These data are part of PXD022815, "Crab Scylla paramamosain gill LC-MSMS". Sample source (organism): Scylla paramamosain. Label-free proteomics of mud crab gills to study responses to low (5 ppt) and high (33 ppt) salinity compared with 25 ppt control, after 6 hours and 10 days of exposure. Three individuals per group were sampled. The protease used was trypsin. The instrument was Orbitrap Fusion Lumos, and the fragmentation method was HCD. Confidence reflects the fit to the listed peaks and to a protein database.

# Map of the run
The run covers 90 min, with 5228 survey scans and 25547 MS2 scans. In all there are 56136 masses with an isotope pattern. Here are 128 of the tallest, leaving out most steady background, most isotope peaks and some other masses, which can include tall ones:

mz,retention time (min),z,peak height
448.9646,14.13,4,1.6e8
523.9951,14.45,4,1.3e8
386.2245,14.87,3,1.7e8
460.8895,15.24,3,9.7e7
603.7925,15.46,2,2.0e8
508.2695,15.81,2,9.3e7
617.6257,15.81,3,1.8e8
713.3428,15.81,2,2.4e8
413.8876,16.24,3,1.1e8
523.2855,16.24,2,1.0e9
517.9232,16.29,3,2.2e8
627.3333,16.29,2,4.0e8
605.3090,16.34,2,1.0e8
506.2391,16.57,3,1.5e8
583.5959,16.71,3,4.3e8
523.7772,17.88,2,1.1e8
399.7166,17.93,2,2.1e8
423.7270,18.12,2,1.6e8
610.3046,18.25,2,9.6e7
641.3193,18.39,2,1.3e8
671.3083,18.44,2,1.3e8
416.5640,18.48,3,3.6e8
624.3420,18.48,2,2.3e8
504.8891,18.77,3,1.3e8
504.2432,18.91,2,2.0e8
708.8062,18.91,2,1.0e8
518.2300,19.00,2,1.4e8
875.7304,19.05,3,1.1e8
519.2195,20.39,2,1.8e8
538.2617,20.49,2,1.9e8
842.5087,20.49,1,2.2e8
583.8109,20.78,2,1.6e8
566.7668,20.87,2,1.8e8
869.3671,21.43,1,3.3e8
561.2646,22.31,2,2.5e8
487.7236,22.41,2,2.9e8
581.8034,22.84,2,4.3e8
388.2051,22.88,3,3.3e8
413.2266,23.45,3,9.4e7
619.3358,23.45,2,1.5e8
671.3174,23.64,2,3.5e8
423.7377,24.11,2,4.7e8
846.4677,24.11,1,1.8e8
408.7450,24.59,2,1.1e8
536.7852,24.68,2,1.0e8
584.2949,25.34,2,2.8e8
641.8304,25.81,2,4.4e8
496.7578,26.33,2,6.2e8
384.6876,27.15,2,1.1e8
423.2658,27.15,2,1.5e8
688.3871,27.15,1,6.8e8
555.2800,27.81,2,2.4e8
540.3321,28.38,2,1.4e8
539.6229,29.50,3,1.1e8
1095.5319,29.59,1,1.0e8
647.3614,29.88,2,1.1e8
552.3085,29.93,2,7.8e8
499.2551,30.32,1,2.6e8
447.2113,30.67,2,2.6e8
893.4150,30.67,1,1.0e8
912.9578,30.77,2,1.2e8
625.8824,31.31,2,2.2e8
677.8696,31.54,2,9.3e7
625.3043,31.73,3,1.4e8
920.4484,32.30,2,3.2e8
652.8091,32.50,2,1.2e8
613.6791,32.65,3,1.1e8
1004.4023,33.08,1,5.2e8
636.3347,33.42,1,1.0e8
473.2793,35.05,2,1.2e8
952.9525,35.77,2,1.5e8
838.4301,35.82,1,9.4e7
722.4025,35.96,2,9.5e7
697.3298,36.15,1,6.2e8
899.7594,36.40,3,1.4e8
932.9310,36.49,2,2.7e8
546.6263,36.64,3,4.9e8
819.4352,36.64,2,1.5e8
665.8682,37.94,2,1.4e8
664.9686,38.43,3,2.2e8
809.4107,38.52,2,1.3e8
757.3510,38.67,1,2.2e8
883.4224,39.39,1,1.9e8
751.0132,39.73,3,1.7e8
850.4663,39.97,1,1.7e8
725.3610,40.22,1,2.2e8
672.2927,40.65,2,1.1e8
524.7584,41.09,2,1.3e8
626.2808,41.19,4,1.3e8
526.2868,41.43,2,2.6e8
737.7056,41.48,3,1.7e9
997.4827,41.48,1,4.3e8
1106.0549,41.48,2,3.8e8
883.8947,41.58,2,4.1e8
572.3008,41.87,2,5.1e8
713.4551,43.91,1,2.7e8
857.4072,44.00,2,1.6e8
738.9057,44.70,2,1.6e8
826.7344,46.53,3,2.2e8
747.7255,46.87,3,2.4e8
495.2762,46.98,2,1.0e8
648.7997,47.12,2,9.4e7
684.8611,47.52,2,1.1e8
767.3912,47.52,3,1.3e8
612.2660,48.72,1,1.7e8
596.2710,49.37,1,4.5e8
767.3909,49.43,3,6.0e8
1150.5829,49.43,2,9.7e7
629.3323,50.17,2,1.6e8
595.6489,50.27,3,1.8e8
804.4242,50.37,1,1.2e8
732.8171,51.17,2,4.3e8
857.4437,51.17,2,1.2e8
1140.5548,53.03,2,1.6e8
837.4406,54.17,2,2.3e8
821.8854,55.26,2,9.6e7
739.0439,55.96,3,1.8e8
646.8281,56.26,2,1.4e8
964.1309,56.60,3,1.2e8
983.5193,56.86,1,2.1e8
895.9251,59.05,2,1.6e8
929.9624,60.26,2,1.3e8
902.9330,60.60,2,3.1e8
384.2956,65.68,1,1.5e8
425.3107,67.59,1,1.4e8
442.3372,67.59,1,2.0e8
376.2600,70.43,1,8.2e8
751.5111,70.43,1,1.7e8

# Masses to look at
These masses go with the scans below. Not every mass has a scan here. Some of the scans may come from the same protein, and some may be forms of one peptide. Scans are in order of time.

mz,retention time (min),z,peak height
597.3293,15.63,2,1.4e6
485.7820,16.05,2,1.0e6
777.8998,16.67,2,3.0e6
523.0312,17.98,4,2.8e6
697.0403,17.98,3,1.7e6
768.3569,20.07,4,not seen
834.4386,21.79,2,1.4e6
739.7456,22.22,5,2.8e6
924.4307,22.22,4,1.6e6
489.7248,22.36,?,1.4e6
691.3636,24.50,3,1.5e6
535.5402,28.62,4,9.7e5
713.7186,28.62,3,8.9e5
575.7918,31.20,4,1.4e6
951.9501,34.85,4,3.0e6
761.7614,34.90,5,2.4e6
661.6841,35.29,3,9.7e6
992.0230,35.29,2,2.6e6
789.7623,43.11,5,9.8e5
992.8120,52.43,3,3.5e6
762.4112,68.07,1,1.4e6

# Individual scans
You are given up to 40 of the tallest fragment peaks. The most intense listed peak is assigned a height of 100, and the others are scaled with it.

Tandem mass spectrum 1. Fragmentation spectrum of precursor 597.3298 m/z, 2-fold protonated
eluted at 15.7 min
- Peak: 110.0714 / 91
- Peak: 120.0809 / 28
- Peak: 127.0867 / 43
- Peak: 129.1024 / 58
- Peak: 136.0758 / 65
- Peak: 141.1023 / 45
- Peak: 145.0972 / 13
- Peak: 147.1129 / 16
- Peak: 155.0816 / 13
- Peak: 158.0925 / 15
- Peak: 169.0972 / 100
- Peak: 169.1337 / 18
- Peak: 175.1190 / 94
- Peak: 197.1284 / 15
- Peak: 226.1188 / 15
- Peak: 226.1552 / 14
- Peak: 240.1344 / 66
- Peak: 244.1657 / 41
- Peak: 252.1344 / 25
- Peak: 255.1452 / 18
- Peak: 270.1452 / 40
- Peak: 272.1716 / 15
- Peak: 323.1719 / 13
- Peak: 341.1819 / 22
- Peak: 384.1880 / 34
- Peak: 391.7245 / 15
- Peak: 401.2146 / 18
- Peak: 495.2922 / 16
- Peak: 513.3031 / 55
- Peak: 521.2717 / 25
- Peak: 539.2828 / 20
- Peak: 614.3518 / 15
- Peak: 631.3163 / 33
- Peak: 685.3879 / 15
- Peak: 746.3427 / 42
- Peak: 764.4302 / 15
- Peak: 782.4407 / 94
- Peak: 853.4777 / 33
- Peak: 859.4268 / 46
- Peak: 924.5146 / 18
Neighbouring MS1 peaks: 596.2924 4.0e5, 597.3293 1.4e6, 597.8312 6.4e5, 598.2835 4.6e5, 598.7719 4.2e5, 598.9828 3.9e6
Sequence: ATPAAPATPATPK [0.98]
Source protein: Calponin-homology (CH) domain-containing protein (O3P69_019218, A0AAW0SWZ8)
Peaks accounted for: y1-H2O (129.1024), a2 (145.0972), y1 (147.1129), b2-H2O (155.0816), y2-H2O (226.1552), int(PAA) (240.1344), y2 (244.1657), b3-H2O (252.1344), b3 (270.1452), b4-H2O (323.1719), b4 (341.1819), y8++ (391.7245), y5-H2O (495.2922), y5 (513.3031), int(PATPAT) (539.2828), y6 (614.3518), y7 (685.3879), y8-H2O (764.4302), y8 (782.4407), y9 (853.4777), y10 (924.5146)

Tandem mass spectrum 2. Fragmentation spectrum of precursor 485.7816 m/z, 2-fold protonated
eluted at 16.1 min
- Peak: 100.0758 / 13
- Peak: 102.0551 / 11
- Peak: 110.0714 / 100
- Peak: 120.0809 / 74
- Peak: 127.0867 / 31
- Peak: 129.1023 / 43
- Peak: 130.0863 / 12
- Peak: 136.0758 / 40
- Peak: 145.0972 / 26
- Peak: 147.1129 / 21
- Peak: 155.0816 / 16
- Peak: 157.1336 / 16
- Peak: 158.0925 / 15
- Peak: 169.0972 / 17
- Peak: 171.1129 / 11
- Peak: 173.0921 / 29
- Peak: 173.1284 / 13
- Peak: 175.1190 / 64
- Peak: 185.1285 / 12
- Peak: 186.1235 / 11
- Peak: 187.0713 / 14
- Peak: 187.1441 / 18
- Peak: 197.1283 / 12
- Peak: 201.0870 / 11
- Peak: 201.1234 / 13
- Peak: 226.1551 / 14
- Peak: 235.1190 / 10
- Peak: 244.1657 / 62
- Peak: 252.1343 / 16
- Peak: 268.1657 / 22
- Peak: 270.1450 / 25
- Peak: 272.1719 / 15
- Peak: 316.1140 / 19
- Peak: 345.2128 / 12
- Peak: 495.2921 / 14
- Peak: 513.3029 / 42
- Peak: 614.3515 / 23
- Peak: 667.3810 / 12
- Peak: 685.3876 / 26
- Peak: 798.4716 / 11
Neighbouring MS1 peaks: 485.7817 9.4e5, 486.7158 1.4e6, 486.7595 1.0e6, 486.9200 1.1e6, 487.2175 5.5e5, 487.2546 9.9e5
Sequence: ATLATPATPK [0.99]
Source protein: Calponin-homology (CH) domain-containing protein (O3P69_019218, A0AAW0SWZ8)
Peaks accounted for: y1-H2O (129.1023), y1-NH3 (130.0863), a2 (145.0972), y1 (147.1129), b2-H2O (155.0816), b2 (173.0921), y2-H2O (226.1551), y2 (244.1657), int(ATP-H2O) (252.1343), b3-H2O (268.1657), int(ATP) (270.1450), y3 (345.2128), y5-H2O (495.2921), y5 (513.3029), y6 (614.3515), y7-H2O (667.3810), y7 (685.3876), y8 (798.4716)

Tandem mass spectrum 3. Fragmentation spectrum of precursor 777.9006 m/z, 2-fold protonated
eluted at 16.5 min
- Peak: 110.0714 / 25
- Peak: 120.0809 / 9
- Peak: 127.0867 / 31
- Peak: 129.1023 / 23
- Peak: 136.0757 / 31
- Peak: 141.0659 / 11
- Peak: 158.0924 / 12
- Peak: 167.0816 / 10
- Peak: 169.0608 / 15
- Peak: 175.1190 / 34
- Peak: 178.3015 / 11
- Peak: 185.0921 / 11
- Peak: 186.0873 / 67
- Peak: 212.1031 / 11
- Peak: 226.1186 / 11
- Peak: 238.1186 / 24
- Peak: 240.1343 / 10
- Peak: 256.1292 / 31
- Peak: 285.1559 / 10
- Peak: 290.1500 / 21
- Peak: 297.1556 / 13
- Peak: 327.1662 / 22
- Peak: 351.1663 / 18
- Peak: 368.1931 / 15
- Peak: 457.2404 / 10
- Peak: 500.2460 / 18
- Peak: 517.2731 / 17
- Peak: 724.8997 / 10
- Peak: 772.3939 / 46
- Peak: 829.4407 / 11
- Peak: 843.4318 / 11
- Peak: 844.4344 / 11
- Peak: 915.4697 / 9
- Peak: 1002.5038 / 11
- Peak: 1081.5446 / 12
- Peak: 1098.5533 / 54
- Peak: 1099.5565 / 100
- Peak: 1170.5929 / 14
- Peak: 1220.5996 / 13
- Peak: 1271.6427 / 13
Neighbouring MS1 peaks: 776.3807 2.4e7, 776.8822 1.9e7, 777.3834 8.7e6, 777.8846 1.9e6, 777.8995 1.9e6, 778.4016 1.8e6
Sequence: ANVTAPSAAPSAPASSR [0.90]
Source protein: Calponin-homology (CH) domain-containing protein (O3P69_019218, A0AAW0SWZ8)
Peaks accounted for: a2 (158.0924), b2-NH3 (169.0608), y1 (175.1190), b2 (186.0873), int(APS-H2O) (238.1186), int(AAP) (240.1343), int(APS) (256.1292), b3 (285.1559), int(APSA) (327.1662), b4-H2O (368.1931), b5 (457.2404), y5-NH3 (500.2460), y5 (517.2731), y8 (772.3939), y9 (843.4318), y9 isotope (844.4344), y12 (1098.5533)

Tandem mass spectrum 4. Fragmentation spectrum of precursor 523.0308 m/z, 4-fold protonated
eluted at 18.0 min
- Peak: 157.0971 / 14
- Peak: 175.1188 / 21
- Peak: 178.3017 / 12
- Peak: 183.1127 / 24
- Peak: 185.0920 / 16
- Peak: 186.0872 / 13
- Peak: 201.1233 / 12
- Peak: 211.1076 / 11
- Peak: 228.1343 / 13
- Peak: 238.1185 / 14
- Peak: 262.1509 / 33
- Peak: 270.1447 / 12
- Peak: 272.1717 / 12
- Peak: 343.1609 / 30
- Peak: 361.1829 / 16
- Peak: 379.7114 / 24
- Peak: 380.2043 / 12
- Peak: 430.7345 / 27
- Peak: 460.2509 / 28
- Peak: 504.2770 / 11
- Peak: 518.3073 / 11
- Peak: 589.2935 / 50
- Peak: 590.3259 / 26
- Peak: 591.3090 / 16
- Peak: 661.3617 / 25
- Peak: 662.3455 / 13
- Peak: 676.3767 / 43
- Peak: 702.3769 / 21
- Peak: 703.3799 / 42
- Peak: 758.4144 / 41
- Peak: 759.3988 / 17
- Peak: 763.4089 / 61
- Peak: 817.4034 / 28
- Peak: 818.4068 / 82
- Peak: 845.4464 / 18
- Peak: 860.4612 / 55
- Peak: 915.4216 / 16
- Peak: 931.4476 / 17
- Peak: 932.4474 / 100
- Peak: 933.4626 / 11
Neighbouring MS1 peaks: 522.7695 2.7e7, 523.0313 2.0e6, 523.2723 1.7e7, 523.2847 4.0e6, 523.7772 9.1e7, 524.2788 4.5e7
Sequence: QREEPGPDGKPVPVVVETR [0.60]
Source protein: Calponin-homology (CH) domain-containing protein (O3P69_019218, A0AAW0SWZ8), if the peptide is right
Peaks accounted for: y1 (175.1188), y4 (504.2770)
Probable second peptide in the scan: INDIEVGER (2+, m/z 522.77): b2 (228.1343), b3 (343.1609), y3 (361.1829), y4 (460.2509), y5 (589.2935), y6 (702.3769), y7 (817.4034), y8 (931.4476)

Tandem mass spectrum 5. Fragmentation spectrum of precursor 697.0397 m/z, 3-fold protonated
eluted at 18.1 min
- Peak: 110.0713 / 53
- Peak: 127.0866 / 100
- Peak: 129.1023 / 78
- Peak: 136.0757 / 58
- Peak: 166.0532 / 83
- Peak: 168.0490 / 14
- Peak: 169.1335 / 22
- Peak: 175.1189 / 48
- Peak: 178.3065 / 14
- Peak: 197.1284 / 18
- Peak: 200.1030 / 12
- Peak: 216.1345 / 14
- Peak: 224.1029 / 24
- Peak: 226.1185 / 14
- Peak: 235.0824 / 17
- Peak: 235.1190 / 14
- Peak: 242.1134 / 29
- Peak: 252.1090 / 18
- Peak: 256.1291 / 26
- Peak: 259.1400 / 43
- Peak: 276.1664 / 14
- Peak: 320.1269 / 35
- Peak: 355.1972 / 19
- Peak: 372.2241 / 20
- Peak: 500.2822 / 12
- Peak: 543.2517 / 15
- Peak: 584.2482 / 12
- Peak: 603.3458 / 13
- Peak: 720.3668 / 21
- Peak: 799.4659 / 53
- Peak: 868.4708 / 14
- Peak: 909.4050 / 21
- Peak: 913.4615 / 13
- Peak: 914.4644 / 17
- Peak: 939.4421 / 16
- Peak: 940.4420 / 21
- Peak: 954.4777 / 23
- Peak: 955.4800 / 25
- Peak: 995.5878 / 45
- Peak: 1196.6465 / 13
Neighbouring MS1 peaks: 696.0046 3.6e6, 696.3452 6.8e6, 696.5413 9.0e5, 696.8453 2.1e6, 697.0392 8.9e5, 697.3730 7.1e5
Sequence: QREEPGPDGKPVPVVVETR [0.90]
Source protein: Calponin-homology (CH) domain-containing protein (O3P69_019218, A0AAW0SWZ8)
Peaks accounted for: y1 (175.1189), y2-NH3 (259.1400), y2 (276.1664), b4 (543.2517), y5 (603.3458), y7 (799.4659), b8 (909.4050), y9 (995.5878)

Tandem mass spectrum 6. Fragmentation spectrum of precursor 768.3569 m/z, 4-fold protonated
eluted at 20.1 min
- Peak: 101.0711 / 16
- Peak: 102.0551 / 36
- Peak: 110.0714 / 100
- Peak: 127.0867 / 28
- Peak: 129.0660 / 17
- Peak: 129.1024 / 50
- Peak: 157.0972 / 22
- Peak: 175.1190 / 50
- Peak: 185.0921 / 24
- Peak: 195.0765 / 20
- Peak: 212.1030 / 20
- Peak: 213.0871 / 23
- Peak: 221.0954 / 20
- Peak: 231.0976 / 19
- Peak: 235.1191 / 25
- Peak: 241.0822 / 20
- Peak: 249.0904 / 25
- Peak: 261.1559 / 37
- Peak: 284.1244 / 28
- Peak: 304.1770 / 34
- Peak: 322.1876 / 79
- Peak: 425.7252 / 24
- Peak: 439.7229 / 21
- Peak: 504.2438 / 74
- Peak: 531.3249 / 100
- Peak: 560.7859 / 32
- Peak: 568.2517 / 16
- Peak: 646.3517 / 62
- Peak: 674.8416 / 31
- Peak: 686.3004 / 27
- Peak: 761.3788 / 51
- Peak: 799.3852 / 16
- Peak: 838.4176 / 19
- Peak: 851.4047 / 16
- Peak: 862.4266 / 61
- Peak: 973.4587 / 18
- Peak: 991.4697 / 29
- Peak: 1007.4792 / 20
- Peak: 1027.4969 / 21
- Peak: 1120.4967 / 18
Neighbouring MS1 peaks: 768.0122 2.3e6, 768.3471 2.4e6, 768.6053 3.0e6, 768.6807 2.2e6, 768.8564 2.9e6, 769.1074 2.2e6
Sequence: ALHPHGAGHEILDENETEEETDDGTVVR [0.90]
Source protein: Calponin-homology (CH) domain-containing protein (O3P69_019218, A0AAW0SWZ8)
Peaks accounted for: int(GA-CO) (101.0711), Imm-E (102.0551), Imm-H (110.0714), int(GA) (129.0660), y1 (175.1190), int(ET-H2O) (213.0871), int(ET) (231.0976), int(HP) (235.1191), b3-H2O (304.1770), b3 (322.1876), b9++ (439.7229), b10++ (504.2438), y5 (531.3249), b11++ (560.7859), y6 (646.3517), b13++ (674.8416), y7 (761.3788), y8 (862.4266), y9-H2O (973.4587), y9 (991.4697), b10 (1007.4792)

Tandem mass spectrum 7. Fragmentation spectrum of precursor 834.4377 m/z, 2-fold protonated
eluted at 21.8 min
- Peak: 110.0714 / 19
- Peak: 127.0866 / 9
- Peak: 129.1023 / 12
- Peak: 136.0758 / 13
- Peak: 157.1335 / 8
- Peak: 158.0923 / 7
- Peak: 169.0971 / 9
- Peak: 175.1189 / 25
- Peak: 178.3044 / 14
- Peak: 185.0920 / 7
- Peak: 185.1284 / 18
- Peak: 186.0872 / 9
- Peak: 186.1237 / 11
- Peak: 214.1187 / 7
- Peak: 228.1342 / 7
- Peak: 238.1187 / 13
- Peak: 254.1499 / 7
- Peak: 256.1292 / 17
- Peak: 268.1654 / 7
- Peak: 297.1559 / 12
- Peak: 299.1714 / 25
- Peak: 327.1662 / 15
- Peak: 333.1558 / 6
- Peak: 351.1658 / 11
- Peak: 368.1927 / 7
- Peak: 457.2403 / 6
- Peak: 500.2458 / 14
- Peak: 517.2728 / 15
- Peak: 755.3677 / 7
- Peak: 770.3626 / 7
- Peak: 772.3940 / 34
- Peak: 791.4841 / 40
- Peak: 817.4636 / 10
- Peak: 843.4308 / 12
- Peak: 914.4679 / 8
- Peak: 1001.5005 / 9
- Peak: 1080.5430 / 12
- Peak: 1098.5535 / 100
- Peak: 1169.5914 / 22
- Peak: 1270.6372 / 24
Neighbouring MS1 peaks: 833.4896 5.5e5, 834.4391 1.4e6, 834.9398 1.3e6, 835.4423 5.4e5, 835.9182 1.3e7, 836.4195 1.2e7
Compared with scan 3, this peptide measures about 113.07 Da heavier. Recurring here: scan 3's y1, y5, y8, y9 and y12.
Sequence: LANVTAPSAAPSAPASSR [0.99]
Source protein: Calponin-homology (CH) domain-containing protein (O3P69_019218, A0AAW0SWZ8)
Peaks accounted for: a2 (157.1335), y1-NH3 (158.0923), int(AP) (169.0971), y1 (175.1189), int(PS) (185.0920), b2 (185.1284), int(AN) (186.0872), int(NV-CO) (186.1237), int(NV) (214.1187), int(APS-H2O) (238.1187), int(APS) (256.1292), b3 (299.1714), int(APSA) (327.1662), y5-NH3 (500.2458), y5 (517.2728), y8-NH3 (755.3677), y8 (772.3940), y9 (843.4308), y10 (914.4679), y11 (1001.5005), y12-H2O (1080.5430), y12 (1098.5535), y13 (1169.5914), y14 (1270.6372)

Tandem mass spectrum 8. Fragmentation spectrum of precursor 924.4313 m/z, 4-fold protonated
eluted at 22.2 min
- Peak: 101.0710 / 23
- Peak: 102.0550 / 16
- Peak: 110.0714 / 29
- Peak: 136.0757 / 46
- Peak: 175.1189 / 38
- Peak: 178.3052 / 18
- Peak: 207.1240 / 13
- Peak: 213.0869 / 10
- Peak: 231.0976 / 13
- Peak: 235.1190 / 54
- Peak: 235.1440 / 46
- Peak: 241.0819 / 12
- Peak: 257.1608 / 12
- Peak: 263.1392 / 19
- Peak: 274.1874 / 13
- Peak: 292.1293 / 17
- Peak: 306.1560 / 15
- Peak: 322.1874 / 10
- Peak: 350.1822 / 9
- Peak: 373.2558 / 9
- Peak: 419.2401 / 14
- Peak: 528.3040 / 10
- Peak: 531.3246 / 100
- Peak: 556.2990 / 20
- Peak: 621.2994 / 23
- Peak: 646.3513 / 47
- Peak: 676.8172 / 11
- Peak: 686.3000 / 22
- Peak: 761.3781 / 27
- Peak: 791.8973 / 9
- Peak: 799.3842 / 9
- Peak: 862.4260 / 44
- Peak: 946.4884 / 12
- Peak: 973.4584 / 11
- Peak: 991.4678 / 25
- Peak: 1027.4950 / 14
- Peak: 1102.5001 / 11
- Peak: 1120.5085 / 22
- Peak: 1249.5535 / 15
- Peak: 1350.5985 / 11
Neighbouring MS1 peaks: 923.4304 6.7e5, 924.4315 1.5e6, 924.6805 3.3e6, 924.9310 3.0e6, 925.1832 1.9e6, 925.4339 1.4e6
Against scan 6, this peptide measures about 624.30 Da heavier. Shared peaks include scan 6's y1, y5, y6, y7, y8 and y9. Moved by the same mass: scan 6's b3 to 946.4884 (b8 here).
Sequence: VYQPHALHPHGAGHEILDENETEEETDDGTVVR [0.90]
Source protein: Calponin-homology (CH) domain-containing protein (O3P69_019218, A0AAW0SWZ8)
Peaks accounted for: Imm-Q (101.0710), Imm-E (102.0550), Imm-H (110.0714), Imm-Y (136.0757), y1 (175.1189), int(PH-CO) (207.1240), int(ET-H2O) (213.0869), int(ET) (231.0976), int(PH) (235.1190), a2 (235.1440), y2-NH3 (257.1608), b2 (263.1392), y2 (274.1874), int(YQ) (292.1293), int(PHA) (306.1560), int(HAL) (322.1874), y3 (373.2558), int(PHAL) (419.2401), y5 (531.3246), int(PHALH) (556.2990), y6 (646.3513), y7 (761.3781), y8 (862.4260), b8 (946.4884), y9-H2O (973.4584), y9 (991.4678), y10-H2O (1102.5001), y10 (1120.5085), y11 (1249.5535), y12 (1350.5985)

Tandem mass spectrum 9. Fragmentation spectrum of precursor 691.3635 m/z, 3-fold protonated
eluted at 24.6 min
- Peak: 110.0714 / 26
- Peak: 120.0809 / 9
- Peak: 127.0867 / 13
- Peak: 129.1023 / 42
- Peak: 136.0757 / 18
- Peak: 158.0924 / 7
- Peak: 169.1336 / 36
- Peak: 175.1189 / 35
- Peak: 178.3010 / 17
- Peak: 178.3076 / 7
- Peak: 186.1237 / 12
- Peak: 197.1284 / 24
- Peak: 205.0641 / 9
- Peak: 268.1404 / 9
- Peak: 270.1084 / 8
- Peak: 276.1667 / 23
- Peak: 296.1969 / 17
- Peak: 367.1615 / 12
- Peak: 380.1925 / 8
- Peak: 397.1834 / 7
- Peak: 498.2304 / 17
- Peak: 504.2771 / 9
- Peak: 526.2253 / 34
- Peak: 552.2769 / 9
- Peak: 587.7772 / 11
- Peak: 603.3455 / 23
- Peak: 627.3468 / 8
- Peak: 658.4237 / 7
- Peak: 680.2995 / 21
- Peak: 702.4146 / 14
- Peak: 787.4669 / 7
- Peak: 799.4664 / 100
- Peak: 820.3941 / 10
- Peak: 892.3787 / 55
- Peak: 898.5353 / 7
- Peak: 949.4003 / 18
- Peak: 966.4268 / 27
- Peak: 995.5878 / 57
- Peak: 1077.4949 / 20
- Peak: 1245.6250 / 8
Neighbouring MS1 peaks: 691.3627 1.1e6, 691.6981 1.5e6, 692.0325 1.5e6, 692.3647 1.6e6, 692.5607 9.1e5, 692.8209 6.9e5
Against scan 5, the neutral mass is about 17.03 Da lighter. Shared peaks include that scan's y1, y2, y5, y7 and y9. Shifted by that mass: that scan's b4 to 526.2253, b8 to 892.3787.
Sequence: (-17.03)-QREEPGPDGKPVPVVVETR [0.99]
Source protein: Calponin-homology (CH) domain-containing protein (O3P69_019218, A0AAW0SWZ8)
Peaks accounted for: y1-NH3 (158.0924), int(PV-CO) (169.1336), y1 (175.1189), int(GK) (186.1237), int(PV) (197.1284), b2 (268.1404), int(GPD) (270.1084), y2 (276.1667), int(VPV) (296.1969), int(PGPD) (367.1615), b3 (397.1834), a4 (498.2304), y4 (504.2771), b4 (526.2253), int(PGPDGK) (552.2769), b11++ (587.7772), y5 (603.3455), b6 (680.2995), y6 (702.4146), y7 (799.4664), b8 (892.3787), y8 (898.5353), b9 (949.4003), y9 (995.5878), b10 (1077.4949)

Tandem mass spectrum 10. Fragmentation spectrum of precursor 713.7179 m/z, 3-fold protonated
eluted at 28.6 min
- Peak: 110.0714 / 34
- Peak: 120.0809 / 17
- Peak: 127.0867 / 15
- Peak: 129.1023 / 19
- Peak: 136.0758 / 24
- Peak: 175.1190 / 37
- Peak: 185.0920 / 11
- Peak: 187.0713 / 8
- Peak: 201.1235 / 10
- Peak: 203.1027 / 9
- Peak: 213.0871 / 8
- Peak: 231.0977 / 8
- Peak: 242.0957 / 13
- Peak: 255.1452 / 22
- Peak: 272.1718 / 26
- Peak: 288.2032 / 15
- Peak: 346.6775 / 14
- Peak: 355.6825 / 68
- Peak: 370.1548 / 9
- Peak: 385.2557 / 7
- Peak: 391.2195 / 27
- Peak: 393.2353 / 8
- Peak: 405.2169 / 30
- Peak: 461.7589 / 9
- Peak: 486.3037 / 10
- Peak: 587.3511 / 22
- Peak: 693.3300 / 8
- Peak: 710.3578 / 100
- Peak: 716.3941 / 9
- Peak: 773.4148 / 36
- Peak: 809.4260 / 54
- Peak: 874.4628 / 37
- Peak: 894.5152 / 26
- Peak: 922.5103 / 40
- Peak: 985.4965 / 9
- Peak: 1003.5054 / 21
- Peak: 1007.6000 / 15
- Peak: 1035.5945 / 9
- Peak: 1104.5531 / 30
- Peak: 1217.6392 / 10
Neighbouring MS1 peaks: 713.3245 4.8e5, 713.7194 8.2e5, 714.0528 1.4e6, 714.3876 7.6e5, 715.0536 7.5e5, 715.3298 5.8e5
Sequence: RVHTTDVLLTETGETTLPR [0.99]
Source protein: Calponin-homology (CH) domain-containing protein (O3P69_019218, A0AAW0SWZ8)
Peaks accounted for: Imm-H (110.0714), b2-NH3++ (120.0809), y1 (175.1190), int(TT-H2O) (185.0920), int(GE) (187.0713), int(TT) (203.1027), int(TE-H2O) (213.0871), int(TE) (231.0977), y2-NH3 (255.1452), y2 (272.1718), b6-H2O++ (346.6775), b6++ (355.6825), y3 (385.2557), b3 (393.2353), b7++ (405.2169), b8++ (461.7589), y4 (486.3037), y5 (587.3511), b6-NH3 (693.3300), b6 (710.3578), y6 (716.3941), y7 (773.4148), b7 (809.4260), y8 (874.4628), a8 (894.5152), b8 (922.5103), y9-H2O (985.4965), y9 (1003.5054), a9 (1007.6000), b9 (1035.5945), y10 (1104.5531), y11 (1217.6392)

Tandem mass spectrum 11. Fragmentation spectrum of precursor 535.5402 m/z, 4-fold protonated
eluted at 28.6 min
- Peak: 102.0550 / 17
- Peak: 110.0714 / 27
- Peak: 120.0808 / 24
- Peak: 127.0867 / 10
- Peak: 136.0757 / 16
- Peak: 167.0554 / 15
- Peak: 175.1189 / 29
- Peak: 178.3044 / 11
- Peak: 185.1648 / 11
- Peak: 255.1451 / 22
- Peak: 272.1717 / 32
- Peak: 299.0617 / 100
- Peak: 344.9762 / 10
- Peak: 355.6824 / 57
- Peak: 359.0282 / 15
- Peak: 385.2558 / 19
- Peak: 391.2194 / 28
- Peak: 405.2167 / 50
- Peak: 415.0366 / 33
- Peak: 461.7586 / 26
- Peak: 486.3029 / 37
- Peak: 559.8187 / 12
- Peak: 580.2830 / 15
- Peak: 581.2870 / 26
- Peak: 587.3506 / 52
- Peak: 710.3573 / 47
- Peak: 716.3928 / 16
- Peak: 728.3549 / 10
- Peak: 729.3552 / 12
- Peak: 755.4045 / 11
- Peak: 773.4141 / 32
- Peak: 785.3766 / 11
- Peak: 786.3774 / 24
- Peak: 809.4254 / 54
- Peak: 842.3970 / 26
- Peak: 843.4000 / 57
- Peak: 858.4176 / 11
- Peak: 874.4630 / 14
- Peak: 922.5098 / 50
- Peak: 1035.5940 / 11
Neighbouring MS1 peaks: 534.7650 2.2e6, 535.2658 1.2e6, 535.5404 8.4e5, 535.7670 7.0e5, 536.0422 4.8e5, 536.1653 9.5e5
The same neutral mass as scan 10, in a different charge state and at about the same time. Recurring here: scan 10's y1, y2, y3, y4, y5, y6, y7 and y8.
Sequence: RVHTTDVLLTETGETTLPR [0.99]
Source protein: Calponin-homology (CH) domain-containing protein (O3P69_019218, A0AAW0SWZ8)
Peaks accounted for: Imm-E (102.0550), Imm-H (110.0714), b2-NH3++ (120.0808), y1 (175.1189), y2-NH3 (255.1451), y2 (272.1717), b6++ (355.6824), y3 (385.2558), b7++ (405.2167), b8++ (461.7586), y4 (486.3029), b10-H2O++ (559.8187), y5 (587.3506), b6 (710.3573), y6 (716.3928), y7-H2O (755.4045), y7 (773.4141), b7 (809.4254), y8 (874.4630), b8 (922.5098), b9 (1035.5940)

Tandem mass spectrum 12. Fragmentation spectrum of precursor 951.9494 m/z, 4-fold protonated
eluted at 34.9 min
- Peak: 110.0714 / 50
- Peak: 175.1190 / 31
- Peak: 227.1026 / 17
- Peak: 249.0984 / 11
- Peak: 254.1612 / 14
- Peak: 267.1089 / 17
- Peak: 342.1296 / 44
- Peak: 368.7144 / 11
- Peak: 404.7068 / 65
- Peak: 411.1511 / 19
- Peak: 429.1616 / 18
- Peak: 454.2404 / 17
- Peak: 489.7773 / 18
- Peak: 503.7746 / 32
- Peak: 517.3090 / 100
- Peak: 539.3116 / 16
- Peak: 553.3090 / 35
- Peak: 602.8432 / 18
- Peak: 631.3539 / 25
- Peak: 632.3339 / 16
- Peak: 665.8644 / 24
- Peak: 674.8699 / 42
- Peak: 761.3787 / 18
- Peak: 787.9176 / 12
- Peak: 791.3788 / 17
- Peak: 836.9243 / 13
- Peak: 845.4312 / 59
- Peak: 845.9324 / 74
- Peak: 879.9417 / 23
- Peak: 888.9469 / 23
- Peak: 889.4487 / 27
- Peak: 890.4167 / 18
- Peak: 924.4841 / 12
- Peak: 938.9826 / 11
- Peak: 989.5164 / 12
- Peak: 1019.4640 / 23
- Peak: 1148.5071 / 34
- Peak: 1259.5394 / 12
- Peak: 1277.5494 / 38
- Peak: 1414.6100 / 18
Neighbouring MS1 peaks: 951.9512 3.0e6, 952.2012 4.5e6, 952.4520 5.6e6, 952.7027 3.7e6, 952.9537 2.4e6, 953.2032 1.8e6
Sequence: RPGRPEDVVVVGSPEDSVVSAEEHEEEEEDGSVVR [0.99]
Source protein: Calponin-homology (CH) domain-containing protein (O3P69_019218, A0AAW0SWZ8)
Peaks accounted for: Imm-H (110.0714), y1 (175.1190), int(PE) (227.1026), int(EH-H2O) (249.0984), b2 (254.1612), int(EH) (267.1089), int(PED) (342.1296), b7++ (404.7068), int(SPED) (429.1616), b8++ (454.2404), b9++ (503.7746), y5 (517.3090), b10++ (553.3090), b11++ (602.8432), b12++ (631.3539), y6 (632.3339), b13-H2O++ (665.8644), b13++ (674.8699), y7 (761.3787), b15++ (787.9176), b7-NH3 (791.3788), b16-NH3++ (836.9243), b16++ (845.4312), b16++ isotope (845.9324), b17-H2O++ (879.9417), b17++ (888.9469), b17++ isotope (889.4487), y8 (890.4167), b9-NH3 (989.5164), y9 (1019.4640), y10 (1148.5071), y11-H2O (1259.5394), y11 (1277.5494), y12 (1414.6100)

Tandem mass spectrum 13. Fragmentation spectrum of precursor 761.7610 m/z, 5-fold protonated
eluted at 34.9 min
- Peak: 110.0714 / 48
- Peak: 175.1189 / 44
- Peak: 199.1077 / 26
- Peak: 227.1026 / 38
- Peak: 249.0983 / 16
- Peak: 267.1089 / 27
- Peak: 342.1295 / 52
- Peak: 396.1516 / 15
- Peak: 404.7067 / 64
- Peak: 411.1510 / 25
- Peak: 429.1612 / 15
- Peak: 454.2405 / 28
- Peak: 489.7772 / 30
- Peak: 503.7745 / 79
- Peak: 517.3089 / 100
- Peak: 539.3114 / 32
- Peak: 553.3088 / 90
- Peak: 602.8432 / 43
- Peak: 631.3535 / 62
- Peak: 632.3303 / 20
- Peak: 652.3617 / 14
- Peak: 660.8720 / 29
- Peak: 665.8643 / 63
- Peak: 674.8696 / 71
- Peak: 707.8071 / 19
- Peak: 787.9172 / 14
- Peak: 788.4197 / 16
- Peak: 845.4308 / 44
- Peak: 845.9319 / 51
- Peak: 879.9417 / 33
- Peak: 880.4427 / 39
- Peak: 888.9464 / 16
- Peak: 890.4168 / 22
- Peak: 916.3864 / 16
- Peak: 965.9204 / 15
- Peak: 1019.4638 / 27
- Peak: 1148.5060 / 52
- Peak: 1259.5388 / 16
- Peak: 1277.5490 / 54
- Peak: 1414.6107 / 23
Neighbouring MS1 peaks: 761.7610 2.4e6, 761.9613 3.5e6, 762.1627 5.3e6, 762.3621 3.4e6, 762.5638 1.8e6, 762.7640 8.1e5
The same neutral mass as scan 12, in a different charge state and at about the same time. Recurring here: scan 12's y1, y5, y6, y8, y9, y10, y11 and y12.
Sequence: RPGRPEDVVVVGSPEDSVVSAEEHEEEEEDGSVVR [0.99]
Source protein: Calponin-homology (CH) domain-containing protein (O3P69_019218, A0AAW0SWZ8)
Peaks accounted for: Imm-H (110.0714), y1 (175.1189), int(PE-CO) (199.1077), int(PE) (227.1026), int(EH-H2O) (249.0983), int(EH) (267.1089), int(PED) (342.1295), int(EEH) (396.1516), b7++ (404.7067), int(SPED) (429.1612), b8++ (454.2405), b9++ (503.7745), y5 (517.3089), b10++ (553.3088), b11++ (602.8432), b12++ (631.3535), y6 (632.3303), b13-H2O++ (665.8643), b13++ (674.8696), y12++ (707.8071), b15++ (787.9172), b15++ isotope (788.4197), b16++ (845.4308), b16++ isotope (845.9319), b17-H2O++ (879.9417), b17-H2O++ isotope (880.4427), b17++ (888.9464), y8 (890.4168), y9 (1019.4638), y10 (1148.5060), y11-H2O (1259.5388), y11 (1277.5490), y12 (1414.6107)

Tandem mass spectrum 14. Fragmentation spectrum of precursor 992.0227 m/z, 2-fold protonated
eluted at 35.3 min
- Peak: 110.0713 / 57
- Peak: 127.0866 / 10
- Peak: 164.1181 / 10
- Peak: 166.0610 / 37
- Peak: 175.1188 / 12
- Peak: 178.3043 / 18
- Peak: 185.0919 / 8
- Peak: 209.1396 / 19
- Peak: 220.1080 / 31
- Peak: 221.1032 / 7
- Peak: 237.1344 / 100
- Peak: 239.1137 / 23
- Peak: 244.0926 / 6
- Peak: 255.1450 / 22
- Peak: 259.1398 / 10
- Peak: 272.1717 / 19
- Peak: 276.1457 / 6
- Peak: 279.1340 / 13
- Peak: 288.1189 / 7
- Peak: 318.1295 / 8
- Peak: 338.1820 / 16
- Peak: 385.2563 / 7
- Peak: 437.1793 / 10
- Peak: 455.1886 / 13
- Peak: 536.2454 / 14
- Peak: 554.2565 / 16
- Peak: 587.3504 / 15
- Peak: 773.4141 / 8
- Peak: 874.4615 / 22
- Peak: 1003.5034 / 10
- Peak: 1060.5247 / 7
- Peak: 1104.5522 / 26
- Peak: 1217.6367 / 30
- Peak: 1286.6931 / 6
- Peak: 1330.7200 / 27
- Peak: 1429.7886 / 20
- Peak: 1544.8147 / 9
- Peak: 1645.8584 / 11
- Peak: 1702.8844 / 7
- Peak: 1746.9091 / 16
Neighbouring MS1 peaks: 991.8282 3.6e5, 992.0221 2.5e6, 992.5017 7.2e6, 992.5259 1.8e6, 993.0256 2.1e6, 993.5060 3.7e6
Against scan 11, this peptide measures about 156.10 Da lighter. Shared peaks include that scan's y1, y2, y3, y5, y7 and y8. Shifted by that mass: scan 11's b6 to 554.2565 (b5 here).
Sequence: VHTTDVLLTETGETTLPR [0.99]
Source protein: Calponin-homology (CH) domain-containing protein (O3P69_019218, A0AAW0SWZ8)
Peaks accounted for: Imm-H (110.0713), y1 (175.1188), a2 (209.1396), int(HT-H2O) (221.1032), b2 (237.1344), int(HT) (239.1137), y2-NH3 (255.1450), y2 (272.1717), int(ETG) (288.1189), int(TTD) (318.1295), b3 (338.1820), y3 (385.2563), int(HTTD) (455.1886), b5-H2O (536.2454), b5 (554.2565), y5 (587.3504), y7 (773.4141), y8 (874.4615), y9 (1003.5034), y10 (1104.5522), y11 (1217.6367), y12 (1330.7200), y13 (1429.7886), y14 (1544.8147), y15 (1645.8584), y16 (1746.9091)

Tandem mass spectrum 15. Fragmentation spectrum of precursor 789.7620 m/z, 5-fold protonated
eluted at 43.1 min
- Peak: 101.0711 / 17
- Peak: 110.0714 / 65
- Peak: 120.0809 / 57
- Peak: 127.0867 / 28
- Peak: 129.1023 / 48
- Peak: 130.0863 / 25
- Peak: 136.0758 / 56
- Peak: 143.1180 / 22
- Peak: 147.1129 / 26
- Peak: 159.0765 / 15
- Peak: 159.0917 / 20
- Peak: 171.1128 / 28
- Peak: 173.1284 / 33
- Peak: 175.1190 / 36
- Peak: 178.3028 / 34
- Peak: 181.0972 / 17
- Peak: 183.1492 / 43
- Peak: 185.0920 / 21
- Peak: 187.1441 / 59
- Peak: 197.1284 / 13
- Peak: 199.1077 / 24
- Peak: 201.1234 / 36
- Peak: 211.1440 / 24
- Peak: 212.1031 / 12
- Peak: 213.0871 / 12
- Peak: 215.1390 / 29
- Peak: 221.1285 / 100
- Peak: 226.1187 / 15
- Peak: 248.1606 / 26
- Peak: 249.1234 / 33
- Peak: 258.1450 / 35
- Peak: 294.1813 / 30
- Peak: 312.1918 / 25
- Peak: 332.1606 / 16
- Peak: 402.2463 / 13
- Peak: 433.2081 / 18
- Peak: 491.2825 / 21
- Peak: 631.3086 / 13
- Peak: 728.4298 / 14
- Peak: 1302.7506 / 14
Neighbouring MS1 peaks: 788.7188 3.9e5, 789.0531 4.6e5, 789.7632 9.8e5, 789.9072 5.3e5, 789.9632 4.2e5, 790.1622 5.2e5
Sequence: TFTTPTPITLTGTEDDELLDRHEDEHEDEDGSVTK as its M+1 isotope [0.60]
Source protein: Calponin-homology (CH) domain-containing protein (O3P69_019218, A0AAW0SWZ8), if the peptide is right
Peaks accounted for: Imm-H (110.0714), Imm-F (120.0809), y1-H2O (129.1023), y1-NH3 (130.0863), y1 (147.1129), a2 (221.1285), y2 (248.1606), b2 (249.1234), int(TPI-H2O) (294.1813), int(TPI) (312.1918), b3-H2O (332.1606), b4-H2O (433.2081), y5 (491.2825), b6-H2O (631.3086)

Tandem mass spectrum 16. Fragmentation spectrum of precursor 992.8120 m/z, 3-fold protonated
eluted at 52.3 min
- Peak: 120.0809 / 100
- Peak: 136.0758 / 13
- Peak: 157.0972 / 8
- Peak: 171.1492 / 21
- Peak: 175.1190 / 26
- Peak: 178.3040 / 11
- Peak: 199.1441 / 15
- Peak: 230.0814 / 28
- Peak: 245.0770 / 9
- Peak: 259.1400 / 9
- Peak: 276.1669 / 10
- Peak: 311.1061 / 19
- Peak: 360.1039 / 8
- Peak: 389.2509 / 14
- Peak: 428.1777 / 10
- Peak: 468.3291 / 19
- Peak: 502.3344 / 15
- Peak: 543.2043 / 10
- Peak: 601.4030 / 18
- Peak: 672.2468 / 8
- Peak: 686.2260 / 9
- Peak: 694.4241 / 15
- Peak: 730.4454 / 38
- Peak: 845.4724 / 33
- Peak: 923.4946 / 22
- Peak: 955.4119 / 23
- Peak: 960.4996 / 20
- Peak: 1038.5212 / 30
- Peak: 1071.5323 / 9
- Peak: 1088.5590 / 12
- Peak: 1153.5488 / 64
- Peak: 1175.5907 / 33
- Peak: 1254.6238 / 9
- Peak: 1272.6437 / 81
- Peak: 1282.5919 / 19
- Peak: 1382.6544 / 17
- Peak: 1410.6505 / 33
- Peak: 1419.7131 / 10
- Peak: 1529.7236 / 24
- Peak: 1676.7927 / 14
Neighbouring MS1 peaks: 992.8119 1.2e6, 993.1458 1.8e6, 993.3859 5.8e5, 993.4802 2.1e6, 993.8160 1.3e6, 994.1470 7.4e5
Sequence: VVIRPEGGDDDEAGFFPSQDDEVLLTR [0.99]
Source protein: Calponin-homology (CH) domain-containing protein (O3P69_019218, A0AAW0SWZ8)
Peaks accounted for: Imm-F (120.0809), a2 (171.1492), y1 (175.1190), b2 (199.1441), int(DE) (245.0770), y2-NH3 (259.1400), y2 (276.1669), int(DDE) (360.1039), y3 (389.2509), int(PSQD) (428.1777), b4 (468.3291), y4 (502.3344), int(PSQDD) (543.2043), y5 (601.4030), int(PSQDDE) (672.2468), b6 (694.4241), y6 (730.4454), y7 (845.4724), b9 (923.4946), y8 (960.4996), b10 (1038.5212), y9-NH3 (1071.5323), y9 (1088.5590), b11 (1153.5488), y10 (1175.5907), y11-H2O (1254.6238), y11 (1272.6437), b12 (1282.5919), a14 (1382.6544), b14 (1410.6505), y12 (1419.7131)

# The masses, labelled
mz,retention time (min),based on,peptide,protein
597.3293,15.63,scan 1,ATPAAPATPATPK,Calponin-homology (CH) domain-containing protein (A0AAW0SWZ8)
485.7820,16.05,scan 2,ATLATPATPK,Calponin-homology (CH) domain-containing protein (A0AAW0SWZ8)
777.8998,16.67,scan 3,ANVTAPSAAPSAPASSR,Calponin-homology (CH) domain-containing protein (A0AAW0SWZ8)
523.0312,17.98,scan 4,QREEPGPDGKPVPVVVETR (uncertain),"Calponin-homology (CH) domain-containing protein (A0AAW0SWZ8), if the peptide is right"
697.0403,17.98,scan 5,QREEPGPDGKPVPVVVETR,Calponin-homology (CH) domain-containing protein (A0AAW0SWZ8)
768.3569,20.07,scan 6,ALHPHGAGHEILDENETEEETDDGTVVR,Calponin-homology (CH) domain-containing protein (A0AAW0SWZ8)
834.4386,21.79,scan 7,LANVTAPSAAPSAPASSR,Calponin-homology (CH) domain-containing protein (A0AAW0SWZ8)
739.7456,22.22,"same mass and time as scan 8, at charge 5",VYQPHALHPHGAGHEILDENETEEETDDGTVVR,Calponin-homology (CH) domain-containing protein (A0AAW0SWZ8)
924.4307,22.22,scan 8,VYQPHALHPHGAGHEILDENETEEETDDGTVVR,Calponin-homology (CH) domain-containing protein (A0AAW0SWZ8)
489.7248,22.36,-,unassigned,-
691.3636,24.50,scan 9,(-17.03)-QREEPGPDGKPVPVVVETR,Calponin-homology (CH) domain-containing protein (A0AAW0SWZ8)
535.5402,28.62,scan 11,RVHTTDVLLTETGETTLPR,Calponin-homology (CH) domain-containing protein (A0AAW0SWZ8)
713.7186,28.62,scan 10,RVHTTDVLLTETGETTLPR,Calponin-homology (CH) domain-containing protein (A0AAW0SWZ8)
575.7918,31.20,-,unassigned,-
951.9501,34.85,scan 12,RPGRPEDVVVVGSPEDSVVSAEEHEEEEEDGSVVR,Calponin-homology (CH) domain-containing protein (A0AAW0SWZ8)
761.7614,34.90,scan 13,RPGRPEDVVVVGSPEDSVVSAEEHEEEEEDGSVVR,Calponin-homology (CH) domain-containing protein (A0AAW0SWZ8)
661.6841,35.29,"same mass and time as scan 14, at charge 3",VHTTDVLLTETGETTLPR,Calponin-homology (CH) domain-containing protein (A0AAW0SWZ8)
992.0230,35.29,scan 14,VHTTDVLLTETGETTLPR,Calponin-homology (CH) domain-containing protein (A0AAW0SWZ8)
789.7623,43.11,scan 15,TFTTPTPITLTGTEDDELLDRHEDEHEDEDGSVTK as its M+1 isotope (uncertain),"Calponin-homology (CH) domain-containing protein (A0AAW0SWZ8), if the peptide is right"
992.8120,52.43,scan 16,VVIRPEGGDDDEAGFFPSQDDEVLLTR,Calponin-homology (CH) domain-containing protein (A0AAW0SWZ8)
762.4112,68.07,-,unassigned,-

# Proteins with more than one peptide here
- Scans 1, 2, 3, 5, 6, 7, 8, 9, 10, 11, 12, 13, 14 and 16: 11 peptides of Calponin-homology (CH) domain-containing protein (O3P69_019218, A0AAW0SWZ8). These scans cover residues 828-860, 955-989, 1024-1069, 1083-1101, 1109-1126 and 1221-1243 of its 3357 residues. Scans 4 and 15 may belong here too.